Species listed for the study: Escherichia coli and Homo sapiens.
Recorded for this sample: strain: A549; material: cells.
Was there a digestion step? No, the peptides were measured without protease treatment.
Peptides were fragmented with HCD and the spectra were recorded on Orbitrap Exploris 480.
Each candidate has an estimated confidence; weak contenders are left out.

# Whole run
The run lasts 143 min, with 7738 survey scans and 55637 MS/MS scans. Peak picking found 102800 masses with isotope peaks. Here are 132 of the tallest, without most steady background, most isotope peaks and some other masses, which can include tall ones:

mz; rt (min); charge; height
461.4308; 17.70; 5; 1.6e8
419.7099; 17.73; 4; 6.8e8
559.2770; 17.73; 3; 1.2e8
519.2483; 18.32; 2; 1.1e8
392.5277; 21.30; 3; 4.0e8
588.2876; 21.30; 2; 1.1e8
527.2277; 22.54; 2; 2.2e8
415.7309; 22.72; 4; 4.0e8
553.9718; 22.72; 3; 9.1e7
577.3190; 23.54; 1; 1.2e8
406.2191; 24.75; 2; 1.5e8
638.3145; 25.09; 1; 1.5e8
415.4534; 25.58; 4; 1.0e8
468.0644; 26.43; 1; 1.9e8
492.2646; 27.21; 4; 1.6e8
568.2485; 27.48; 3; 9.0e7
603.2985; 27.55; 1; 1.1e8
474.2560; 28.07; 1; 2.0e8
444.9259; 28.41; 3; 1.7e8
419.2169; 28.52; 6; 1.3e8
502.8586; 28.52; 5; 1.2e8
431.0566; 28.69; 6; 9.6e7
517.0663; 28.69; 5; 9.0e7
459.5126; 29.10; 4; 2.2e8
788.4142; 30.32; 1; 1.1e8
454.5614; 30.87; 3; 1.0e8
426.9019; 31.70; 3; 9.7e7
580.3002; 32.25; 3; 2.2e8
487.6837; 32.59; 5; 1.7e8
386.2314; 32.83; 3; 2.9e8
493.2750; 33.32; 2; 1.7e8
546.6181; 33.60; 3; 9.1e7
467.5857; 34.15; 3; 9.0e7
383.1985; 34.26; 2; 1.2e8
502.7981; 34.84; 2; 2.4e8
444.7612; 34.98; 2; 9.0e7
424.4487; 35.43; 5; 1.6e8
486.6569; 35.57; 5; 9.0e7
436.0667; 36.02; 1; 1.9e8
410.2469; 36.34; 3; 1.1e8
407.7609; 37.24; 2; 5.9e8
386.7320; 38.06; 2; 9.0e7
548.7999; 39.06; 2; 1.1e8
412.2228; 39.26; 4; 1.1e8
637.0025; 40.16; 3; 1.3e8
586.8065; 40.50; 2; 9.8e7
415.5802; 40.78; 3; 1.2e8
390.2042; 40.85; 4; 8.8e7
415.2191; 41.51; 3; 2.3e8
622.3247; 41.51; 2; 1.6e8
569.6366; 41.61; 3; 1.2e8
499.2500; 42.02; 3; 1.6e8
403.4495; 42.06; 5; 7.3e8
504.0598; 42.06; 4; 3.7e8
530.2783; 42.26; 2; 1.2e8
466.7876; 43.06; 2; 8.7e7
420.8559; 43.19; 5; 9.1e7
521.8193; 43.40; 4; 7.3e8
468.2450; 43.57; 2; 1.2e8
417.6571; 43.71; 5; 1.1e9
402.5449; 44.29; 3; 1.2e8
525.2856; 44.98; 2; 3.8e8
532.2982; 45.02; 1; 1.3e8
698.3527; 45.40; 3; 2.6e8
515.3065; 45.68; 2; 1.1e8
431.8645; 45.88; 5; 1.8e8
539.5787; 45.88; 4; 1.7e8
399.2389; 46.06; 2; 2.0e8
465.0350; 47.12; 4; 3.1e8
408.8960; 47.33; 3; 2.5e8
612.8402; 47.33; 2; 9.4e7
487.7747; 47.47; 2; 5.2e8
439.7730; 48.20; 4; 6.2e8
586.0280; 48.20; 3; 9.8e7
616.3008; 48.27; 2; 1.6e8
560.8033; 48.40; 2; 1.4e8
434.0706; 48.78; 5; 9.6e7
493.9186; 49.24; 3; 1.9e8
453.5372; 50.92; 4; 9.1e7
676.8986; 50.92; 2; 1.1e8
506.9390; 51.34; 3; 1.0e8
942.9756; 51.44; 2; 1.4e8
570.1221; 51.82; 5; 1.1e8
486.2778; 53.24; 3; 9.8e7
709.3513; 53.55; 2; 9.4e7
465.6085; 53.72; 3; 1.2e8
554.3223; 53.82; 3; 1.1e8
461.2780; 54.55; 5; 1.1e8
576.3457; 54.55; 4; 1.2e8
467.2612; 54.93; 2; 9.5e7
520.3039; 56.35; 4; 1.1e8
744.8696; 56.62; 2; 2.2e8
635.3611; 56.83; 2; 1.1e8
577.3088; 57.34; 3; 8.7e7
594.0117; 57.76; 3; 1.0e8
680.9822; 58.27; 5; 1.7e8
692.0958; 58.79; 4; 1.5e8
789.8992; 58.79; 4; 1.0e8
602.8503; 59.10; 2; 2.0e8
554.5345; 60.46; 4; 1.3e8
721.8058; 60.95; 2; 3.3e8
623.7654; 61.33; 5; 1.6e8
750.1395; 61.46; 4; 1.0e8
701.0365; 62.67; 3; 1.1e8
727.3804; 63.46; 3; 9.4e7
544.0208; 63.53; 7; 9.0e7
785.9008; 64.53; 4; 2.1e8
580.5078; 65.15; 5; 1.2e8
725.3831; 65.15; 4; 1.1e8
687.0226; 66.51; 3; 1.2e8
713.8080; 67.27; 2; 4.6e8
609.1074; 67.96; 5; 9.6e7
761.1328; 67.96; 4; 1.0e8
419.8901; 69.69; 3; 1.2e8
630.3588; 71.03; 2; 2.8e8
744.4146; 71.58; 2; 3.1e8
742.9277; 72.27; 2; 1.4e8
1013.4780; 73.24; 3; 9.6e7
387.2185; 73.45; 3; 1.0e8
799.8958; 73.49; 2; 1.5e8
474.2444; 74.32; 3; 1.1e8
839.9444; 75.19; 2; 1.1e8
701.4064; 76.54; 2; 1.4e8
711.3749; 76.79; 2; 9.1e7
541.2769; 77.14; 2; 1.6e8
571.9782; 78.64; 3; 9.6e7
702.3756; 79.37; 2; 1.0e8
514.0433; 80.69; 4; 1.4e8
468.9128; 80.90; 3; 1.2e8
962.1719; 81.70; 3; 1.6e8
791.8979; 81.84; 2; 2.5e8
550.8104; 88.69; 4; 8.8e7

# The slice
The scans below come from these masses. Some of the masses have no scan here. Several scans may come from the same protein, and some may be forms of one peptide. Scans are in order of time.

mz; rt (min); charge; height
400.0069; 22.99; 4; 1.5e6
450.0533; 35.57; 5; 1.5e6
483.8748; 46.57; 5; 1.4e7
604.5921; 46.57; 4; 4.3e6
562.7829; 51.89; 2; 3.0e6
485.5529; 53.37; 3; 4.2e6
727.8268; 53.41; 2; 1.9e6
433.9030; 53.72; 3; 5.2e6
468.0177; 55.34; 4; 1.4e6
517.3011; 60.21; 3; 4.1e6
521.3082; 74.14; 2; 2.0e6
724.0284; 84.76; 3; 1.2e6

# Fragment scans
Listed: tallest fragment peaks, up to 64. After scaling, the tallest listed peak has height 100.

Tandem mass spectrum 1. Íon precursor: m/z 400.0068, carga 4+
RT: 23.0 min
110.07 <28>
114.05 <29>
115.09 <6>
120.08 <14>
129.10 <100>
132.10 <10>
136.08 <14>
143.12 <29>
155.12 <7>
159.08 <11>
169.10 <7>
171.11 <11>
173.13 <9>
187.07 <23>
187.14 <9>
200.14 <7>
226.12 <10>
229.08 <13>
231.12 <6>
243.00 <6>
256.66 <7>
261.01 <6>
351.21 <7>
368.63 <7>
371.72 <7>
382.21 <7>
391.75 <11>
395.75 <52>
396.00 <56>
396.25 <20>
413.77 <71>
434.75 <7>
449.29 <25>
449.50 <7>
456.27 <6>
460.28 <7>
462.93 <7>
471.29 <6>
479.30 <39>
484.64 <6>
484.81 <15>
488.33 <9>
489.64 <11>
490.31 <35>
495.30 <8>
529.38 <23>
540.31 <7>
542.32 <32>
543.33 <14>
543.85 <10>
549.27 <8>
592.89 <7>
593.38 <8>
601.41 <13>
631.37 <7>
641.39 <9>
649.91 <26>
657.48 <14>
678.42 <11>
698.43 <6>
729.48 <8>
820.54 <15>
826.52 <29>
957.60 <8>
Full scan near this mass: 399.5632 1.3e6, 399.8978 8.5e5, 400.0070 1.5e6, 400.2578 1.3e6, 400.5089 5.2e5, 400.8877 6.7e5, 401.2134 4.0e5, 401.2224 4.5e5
Marked peaks: 132.10 is y1, 529.38 is y4, 657.48 is y5, 820.54 is y6, 957.60 is y7, 479.30 is y7^2+, 592.89 is y9^2+, 649.91 is y10^2+, 490.31 is y12^3+, 200.14 is y3-17^2+, 641.39 is y10-17^2+, 169.10 is b2-17, 395.75 is precursor-17^4+, 110.07 is immonium H, 136.08 is immonium Y, 396.00 is precursor-17^4+ 13C
Possible sequences:
* KGLNVKHYKIRKL, probability 99%

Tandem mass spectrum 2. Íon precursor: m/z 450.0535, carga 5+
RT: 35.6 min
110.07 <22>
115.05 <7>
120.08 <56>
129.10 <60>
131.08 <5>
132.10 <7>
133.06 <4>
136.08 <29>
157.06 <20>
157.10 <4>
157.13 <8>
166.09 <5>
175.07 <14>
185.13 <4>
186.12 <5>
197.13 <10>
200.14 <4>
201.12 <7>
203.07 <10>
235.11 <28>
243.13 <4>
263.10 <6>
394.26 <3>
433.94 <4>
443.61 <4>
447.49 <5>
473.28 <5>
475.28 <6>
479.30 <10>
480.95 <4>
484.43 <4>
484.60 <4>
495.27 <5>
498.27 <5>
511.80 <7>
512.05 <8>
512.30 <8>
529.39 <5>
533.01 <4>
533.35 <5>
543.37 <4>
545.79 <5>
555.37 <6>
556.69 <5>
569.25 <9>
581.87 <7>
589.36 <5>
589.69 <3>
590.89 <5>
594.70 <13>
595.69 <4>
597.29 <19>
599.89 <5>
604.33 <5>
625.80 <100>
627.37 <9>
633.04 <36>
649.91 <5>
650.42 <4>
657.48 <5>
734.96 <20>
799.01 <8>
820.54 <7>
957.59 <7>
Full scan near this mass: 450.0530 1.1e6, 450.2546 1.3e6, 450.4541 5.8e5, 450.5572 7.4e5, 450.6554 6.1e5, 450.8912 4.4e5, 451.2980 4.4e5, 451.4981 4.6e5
Against scan 1, this peptide measures about 649.23 Da heavier. The peaks in common include that scan's y1, y4, y5, y6, y7, y7^2+ and y10^2+.
Marked peaks: 132.10 is y1, 529.39 is y4, 657.48 is y5, 820.54 is y6, 957.59 is y7, 479.30 is y7^2+, 649.91 is y10^2+, 734.96 is y12^2+, 799.01 is y13^2+, 533.01 is y13^3+, 556.69 is y14^3+, 594.70 is y15^3+, 633.04 is y16^3+, 203.07 is b2, 200.14 is y3-17^2+, 175.07 is a2, 110.07 is immonium H, 120.08 is immonium F, 136.08 is immonium Y
Possible sequences:
* SDFDNAKGLNVKHYKIRKL, probability 99%

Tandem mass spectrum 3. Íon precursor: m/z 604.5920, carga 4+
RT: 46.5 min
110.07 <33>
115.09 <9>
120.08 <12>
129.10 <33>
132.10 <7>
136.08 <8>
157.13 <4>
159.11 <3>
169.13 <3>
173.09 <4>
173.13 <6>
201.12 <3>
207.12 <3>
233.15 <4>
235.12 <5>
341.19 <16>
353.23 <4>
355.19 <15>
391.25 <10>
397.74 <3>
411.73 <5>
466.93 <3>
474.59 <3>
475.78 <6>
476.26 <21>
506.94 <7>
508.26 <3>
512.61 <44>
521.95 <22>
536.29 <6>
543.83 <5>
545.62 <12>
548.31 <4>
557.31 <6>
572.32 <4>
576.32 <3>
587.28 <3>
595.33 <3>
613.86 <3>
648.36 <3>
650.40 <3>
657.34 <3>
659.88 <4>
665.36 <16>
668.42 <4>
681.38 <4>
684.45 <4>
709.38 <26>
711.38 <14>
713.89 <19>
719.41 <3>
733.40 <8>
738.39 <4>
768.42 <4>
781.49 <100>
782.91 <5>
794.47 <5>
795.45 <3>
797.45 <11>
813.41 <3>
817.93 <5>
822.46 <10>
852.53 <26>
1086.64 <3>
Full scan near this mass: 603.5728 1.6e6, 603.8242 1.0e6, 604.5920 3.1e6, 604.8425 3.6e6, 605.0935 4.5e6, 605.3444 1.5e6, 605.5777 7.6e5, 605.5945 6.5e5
Marked peaks: 132.10 is y1, 781.49 is y7, 391.25 is y7^2+, 852.53 is y8, 1086.64 is y10, 543.83 is y10^2+, 595.33 is y11^2+, 733.40 is y13^2+, 797.45 is y14^2+, 572.32 is b6, 709.38 is b7, 355.19 is b7^2+, 822.46 is b8, 411.73 is b8^2+, 475.78 is b9^2+, 557.31 is b10^2+, 613.86 is b11^2+, 665.36 is b12^2+, 713.89 is b13^2+, 476.26 is b13^3+, 521.95 is b14^3+, 817.93 is b15^2+, 545.62 is b15^3+, 548.31 is b10-18^2+, 681.38 is a7, 794.47 is a8, 173.13 is internal VT-28, 201.12 is internal VT, 207.12 is internal PH-28, 235.12 is internal PH, 353.23 is internal PVR, 508.26 is internal KYIC, 650.40 is internal PVRPVT, 110.07 is immonium H, 136.08 is immonium Y
Possible sequences:
* AGIRSSHIKYICPHAPVRPVTL, probability 99%

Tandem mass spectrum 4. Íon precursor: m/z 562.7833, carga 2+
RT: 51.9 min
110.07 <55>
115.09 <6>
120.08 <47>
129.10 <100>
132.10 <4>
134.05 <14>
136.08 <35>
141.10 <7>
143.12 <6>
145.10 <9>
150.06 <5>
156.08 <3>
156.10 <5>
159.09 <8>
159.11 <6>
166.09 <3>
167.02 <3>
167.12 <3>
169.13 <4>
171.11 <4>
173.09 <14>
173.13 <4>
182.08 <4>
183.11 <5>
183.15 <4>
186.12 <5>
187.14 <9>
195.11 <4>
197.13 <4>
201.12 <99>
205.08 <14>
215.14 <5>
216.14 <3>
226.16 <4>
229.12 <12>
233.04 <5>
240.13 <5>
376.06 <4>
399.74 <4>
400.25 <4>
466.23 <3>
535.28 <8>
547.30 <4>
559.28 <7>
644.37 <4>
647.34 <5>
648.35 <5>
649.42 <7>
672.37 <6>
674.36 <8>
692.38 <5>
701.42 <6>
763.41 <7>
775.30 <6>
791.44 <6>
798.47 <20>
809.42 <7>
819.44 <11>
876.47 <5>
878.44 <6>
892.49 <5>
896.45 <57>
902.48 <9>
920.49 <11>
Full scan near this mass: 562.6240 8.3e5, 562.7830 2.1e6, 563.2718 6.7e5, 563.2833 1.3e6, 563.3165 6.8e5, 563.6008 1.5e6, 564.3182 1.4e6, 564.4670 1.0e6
Marked peaks: 134.05 is y1, 205.08 is y2, 809.42 is y7, 896.45 is y8, 229.12 is b2, 559.28 is b5, 672.37 is b6, 819.44 is b7, 920.49 is b8, 878.44 is y8-18, 902.48 is b8-18, 201.12 is a2, 644.37 is a6, 791.44 is a7, 892.49 is a8, 120.08 is immonium F
Possible sequences:
* DISSRIFTAD, probability 99%

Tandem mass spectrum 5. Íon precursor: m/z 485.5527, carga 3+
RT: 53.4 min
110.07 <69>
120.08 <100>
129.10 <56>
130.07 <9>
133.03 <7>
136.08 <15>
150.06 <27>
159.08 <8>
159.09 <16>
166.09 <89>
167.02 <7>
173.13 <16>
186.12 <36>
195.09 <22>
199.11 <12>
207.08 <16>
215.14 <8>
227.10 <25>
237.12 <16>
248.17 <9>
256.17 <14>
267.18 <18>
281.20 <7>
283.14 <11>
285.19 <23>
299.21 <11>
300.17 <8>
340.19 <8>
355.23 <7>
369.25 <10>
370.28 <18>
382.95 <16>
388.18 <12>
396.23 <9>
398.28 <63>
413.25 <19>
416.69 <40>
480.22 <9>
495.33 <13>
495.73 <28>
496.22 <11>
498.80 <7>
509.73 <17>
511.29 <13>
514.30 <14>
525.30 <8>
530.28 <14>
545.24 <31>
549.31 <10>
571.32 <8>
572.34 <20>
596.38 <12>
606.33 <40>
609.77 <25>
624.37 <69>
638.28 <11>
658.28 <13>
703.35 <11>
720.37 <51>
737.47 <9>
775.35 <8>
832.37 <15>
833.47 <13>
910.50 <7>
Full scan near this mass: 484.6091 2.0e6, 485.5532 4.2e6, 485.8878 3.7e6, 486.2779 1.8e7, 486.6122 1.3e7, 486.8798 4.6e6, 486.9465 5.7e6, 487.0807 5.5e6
Marked peaks: 166.09 is y1, 237.12 is y2, 195.09 is b2, 480.22 is b5, 638.28 is b7, 775.35 is b8, 388.18 is b8^2+, 832.37 is b9, 416.69 is b9^2+, 509.73 is b10^2+, 545.24 is b11^2+, 609.77 is b12^2+, 110.07 is immonium H, 120.08 is immonium F, 159.09 is immonium W
Possible sequences:
* HGLGDTGHGWAEAF, probability 99%
Probable co-eluting peptide: GKVIPELNGKLTGM (3+), giving 150.06 is y1, 186.12 is b2, 207.08 is y2, 285.19 is b3, 398.28 is b4, 495.33 is b5, 549.31 is y5, 606.33 is y6, 624.37 is b6, 720.37 is y7

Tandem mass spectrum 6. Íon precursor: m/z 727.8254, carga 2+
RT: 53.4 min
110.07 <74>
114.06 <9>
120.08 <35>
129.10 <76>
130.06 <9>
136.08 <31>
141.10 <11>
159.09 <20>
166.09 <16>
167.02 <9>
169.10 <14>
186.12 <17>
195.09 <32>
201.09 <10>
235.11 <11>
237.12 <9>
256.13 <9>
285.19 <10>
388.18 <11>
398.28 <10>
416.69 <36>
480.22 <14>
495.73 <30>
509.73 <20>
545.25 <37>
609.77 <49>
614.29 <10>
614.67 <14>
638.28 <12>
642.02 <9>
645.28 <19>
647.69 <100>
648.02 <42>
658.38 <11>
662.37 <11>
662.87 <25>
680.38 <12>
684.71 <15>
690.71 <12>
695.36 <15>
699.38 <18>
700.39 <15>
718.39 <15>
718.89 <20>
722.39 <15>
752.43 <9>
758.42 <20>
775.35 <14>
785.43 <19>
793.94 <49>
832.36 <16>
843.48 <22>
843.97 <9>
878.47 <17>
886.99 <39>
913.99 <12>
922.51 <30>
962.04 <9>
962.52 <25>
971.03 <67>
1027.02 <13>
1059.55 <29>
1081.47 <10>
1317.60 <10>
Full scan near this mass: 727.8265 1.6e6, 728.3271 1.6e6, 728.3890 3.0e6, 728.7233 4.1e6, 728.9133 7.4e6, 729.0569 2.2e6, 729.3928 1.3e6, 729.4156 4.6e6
The same neutral mass as scan 5, in a different charge state and at about the same time. The peaks in common include that scan's b8^2+, b9, b9^2+, b10^2+, b11^2+, b12^2+, y1 and y2.
Marked peaks: 166.09 is y1, 237.12 is y2, 1317.60 is y13, 195.09 is b2, 480.22 is b5, 638.28 is b7, 775.35 is b8, 388.18 is b8^2+, 832.36 is b9, 416.69 is b9^2+, 509.73 is b10^2+, 545.25 is b11^2+, 609.77 is b12^2+, 645.28 is b13^2+, 110.07 is immonium H, 120.08 is immonium F, 159.09 is immonium W
Possible sequences:
* HGLGDTGHGWAEAF, probability 99%

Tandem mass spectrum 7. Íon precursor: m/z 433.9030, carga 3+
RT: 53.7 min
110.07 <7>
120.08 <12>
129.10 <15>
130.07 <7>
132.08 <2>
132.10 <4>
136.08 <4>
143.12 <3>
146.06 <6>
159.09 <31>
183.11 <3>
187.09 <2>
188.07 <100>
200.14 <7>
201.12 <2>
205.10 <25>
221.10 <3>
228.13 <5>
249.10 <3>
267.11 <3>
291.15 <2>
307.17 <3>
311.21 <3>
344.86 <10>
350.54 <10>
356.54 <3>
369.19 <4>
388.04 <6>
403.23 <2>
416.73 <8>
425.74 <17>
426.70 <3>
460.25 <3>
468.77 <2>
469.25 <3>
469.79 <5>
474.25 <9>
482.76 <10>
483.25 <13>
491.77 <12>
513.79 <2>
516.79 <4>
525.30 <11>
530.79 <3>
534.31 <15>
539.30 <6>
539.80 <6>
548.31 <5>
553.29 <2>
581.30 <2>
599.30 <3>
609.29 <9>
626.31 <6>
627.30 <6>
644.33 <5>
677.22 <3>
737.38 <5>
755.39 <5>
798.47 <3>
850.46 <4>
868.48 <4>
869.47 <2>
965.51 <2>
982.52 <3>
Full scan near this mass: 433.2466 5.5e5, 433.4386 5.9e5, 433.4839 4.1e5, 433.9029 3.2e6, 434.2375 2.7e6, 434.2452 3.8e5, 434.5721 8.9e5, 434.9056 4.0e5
Marked peaks: 205.10 is y1, 267.11 is b2, 627.30 is b5, 755.39 is b6, 868.48 is b7, 982.52 is b8, 491.77 is b8^2+, 548.31 is b9^2+, 187.09 is y1-18, 249.10 is b2-18, 609.29 is b5-18, 737.38 is b6-18, 369.19 is b6-18^2+, 850.46 is b7-18, 425.74 is b7-18^2+, 482.76 is b8-18^2+, 483.25 is b8-17^2+, 539.30 is b9-18^2+, 539.80 is b9-17^2+, 599.30 is a5, 110.07 is immonium H, 120.08 is immonium F, 159.09 is immonium W
Possible sequences:
* EHRGFKLNIW, probability 99%

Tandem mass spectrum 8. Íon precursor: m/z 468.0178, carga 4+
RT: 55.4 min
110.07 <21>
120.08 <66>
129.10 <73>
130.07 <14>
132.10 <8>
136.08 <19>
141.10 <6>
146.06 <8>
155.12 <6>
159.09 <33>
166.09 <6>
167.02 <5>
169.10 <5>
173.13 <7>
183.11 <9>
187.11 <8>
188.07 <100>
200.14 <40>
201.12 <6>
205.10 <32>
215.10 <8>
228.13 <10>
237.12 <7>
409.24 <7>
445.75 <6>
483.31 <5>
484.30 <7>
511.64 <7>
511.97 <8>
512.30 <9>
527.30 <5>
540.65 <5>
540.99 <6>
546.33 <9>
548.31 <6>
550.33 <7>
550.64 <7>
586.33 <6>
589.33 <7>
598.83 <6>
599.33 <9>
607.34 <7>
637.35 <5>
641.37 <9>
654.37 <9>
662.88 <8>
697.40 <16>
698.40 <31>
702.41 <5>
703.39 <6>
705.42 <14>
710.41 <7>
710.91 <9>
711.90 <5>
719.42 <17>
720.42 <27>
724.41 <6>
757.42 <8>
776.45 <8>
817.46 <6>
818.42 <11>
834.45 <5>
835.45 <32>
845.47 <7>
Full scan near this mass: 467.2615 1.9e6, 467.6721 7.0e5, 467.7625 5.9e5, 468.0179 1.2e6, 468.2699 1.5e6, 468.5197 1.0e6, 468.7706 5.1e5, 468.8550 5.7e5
Marked peaks: 205.10 is y1, 757.42 is y12^2+, 228.13 is b2, 598.83 is b10^2+, 662.88 is b11^2+, 719.42 is b12^2+, 776.45 is b13^2+, 527.30 is y4-18, 654.37 is b11-17^2+, 710.41 is b12-18^2+, 710.91 is b12-17^2+, 200.14 is a2, 110.07 is immonium H, 120.08 is immonium F, 159.09 is immonium W
Possible sequences:
* NIKTLEHRGFKLNIW, probability 99%

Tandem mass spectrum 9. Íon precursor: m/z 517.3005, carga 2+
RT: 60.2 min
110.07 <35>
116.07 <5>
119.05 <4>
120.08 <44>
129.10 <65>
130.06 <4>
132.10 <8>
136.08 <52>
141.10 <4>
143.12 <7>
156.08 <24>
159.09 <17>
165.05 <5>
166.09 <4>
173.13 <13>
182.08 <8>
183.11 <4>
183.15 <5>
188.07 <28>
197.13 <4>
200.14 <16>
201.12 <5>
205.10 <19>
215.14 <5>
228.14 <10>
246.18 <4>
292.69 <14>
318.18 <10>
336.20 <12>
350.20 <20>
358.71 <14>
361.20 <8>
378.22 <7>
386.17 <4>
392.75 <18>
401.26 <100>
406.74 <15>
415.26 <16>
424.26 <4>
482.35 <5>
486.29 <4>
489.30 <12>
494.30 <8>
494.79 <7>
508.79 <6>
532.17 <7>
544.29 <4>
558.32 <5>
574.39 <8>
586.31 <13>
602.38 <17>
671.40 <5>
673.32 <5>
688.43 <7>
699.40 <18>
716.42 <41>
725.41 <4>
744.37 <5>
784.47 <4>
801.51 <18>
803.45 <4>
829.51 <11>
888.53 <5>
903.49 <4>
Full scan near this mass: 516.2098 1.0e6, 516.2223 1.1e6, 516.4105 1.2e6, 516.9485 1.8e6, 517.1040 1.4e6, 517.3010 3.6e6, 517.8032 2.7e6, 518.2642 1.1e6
Relative to scan 7, the neutral mass is about 266.10 Da lighter. Recurring here: scan 7's y1. Moved by the same mass, divided by the ion's charge: scan 7's b5 to 361.20 (b3 here), b6 to 489.30 (b4 here), b7 to 602.38 (b5 here), b8 to 716.42 (b6 here), b8^2+ to 358.71 (b6^2+ here).
Marked peaks: 205.10 is y1, 318.18 is y2, 361.20 is b3, 489.30 is b4, 602.38 is b5, 716.42 is b6, 358.71 is b6^2+, 829.51 is b7, 415.26 is b7^2+, 803.45 is y6-17, 292.69 is b5-18^2+, 699.40 is b6-17, 350.20 is b6-17^2+, 406.74 is b7-17^2+, 574.39 is a5, 688.43 is a6, 801.51 is a7, 508.79 is precursor-17^2+, 120.08 is immonium F, 159.09 is immonium W
Possible sequences:
* RGFKLNIW, probability 80%
* something else, probability 20%

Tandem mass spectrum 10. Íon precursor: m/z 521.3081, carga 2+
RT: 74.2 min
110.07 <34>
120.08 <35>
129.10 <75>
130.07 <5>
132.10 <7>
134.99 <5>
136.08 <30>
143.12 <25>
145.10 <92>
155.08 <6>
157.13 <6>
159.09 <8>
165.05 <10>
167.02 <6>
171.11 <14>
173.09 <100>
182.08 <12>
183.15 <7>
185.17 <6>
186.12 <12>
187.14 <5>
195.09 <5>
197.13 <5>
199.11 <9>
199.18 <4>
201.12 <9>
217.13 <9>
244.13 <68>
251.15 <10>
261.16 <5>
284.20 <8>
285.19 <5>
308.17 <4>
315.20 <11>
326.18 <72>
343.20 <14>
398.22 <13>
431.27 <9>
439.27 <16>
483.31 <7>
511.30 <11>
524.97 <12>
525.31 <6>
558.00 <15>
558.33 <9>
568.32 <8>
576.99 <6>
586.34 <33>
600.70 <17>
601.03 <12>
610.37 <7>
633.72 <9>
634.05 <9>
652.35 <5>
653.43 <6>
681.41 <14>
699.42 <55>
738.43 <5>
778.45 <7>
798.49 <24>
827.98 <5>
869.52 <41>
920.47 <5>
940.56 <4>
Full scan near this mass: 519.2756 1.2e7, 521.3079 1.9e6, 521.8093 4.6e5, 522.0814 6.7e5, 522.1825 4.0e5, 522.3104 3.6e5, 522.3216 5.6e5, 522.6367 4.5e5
Marked peaks: 132.10 is y1, 326.18 is y3, 439.27 is y4, 586.34 is y5, 699.42 is y6, 798.49 is y7, 869.52 is y8, 940.56 is y9, 173.09 is b2, 244.13 is b3, 343.20 is b4, 171.11 is y2-18, 308.17 is y3-18, 155.08 is b2-18, 145.10 is a2, 315.20 is a4, 195.09 is internal HG, 251.15 is internal LH, 261.16 is internal IF, 284.20 is internal AVI, 398.22 is internal FLH, 431.27 is internal AVIF, 511.30 is internal IFLH, 110.07 is immonium H, 120.08 is immonium F
Possible sequences:
* TAAVIFLHGL, probability 99%

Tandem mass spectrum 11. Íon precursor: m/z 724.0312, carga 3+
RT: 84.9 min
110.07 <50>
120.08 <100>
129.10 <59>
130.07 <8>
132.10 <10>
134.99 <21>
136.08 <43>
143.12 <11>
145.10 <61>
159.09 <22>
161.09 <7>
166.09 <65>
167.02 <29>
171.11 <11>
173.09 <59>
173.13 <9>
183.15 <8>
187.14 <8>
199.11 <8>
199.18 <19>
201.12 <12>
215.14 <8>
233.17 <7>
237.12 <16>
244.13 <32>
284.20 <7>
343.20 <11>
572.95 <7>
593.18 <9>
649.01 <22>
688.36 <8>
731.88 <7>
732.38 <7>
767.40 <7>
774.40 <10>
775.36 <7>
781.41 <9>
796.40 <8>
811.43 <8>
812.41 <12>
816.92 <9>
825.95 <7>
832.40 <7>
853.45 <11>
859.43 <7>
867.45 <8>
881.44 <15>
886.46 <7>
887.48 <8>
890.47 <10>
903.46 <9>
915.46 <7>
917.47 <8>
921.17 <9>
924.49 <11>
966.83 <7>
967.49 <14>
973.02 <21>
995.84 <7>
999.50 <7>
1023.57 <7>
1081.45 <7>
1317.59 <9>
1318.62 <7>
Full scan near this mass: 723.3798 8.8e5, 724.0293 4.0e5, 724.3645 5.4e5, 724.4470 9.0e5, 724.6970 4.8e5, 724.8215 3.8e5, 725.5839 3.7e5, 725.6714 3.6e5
Relative to scan 5, the neutral mass is about 715.44 Da heavier. Recurring here: scan 5's y1 and y2. Moved by the same mass, divided by the ion's charge: that scan's b9^2+ to 774.40 (b16^2+ here), b10^2+ to 867.45 (b17^2+ here), b12^2+ to 967.49 (b19^2+ here).
Marked peaks: 166.09 is y1, 237.12 is y2, 1317.59 is y13, 999.50 is y19^2+, 173.09 is b2, 244.13 is b3, 343.20 is b4, 774.40 is b16^2+, 867.45 is b17^2+, 967.49 is b19^2+, 775.36 is y15-18^2+, 145.10 is a2, 143.12 is internal AV-28, 171.11 is internal AV, 284.20 is internal AVI, 110.07 is immonium H, 120.08 is immonium F, 159.09 is immonium W
Possible sequences:
* TAAVIFLHGLGDTGHGWAEAF, probability 90%

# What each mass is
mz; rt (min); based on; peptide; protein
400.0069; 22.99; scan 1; KGLNVKHYKIRKL; SRC
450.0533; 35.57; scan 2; SDFDNAKGLNVKHYKIRKL; SRC
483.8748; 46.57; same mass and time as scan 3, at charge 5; AGIRSSHIKYICPHAPVRPVTL; LYPLA1
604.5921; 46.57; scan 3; AGIRSSHIKYICPHAPVRPVTL; LYPLA1
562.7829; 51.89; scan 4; DISSRIFTAD; ARL2
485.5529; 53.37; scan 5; HGLGDTGHGWAEAF; LYPLA1
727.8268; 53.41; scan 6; HGLGDTGHGWAEAF; LYPLA1
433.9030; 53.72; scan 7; EHRGFKLNIW; ARL2
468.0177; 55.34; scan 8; NIKTLEHRGFKLNIW; ARL2
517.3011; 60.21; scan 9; RGFKLNIW (uncertain); ARL2, if the peptide is right
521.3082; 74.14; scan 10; TAAVIFLHGL; LYPLA1 (or a close relative)
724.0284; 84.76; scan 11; TAAVIFLHGLGDTGHGWAEAF; LYPLA1

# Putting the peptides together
- Scans 1 and 2: 2 peptides of Proto-oncogene tyrosine-protein kinase Src (SRC, P12931). These scans cover residues 192-210 of its 536 residues.
- Scans 3, 5, 6, 10 and 11: 4 peptides of Acyl-protein thioesterase 1 (LYPLA1, O75608). These scans cover residues 21-63 of its 230 residues. 1 of the peptides could also come from a close relative.
- Scans 4, 7 and 8: 3 peptides of ADP-ribosylation factor-like protein 2 (ARL2, P36404). These scans cover residues 51-65 and 175-184 of its 184 residues. Scan 9 may belong here too.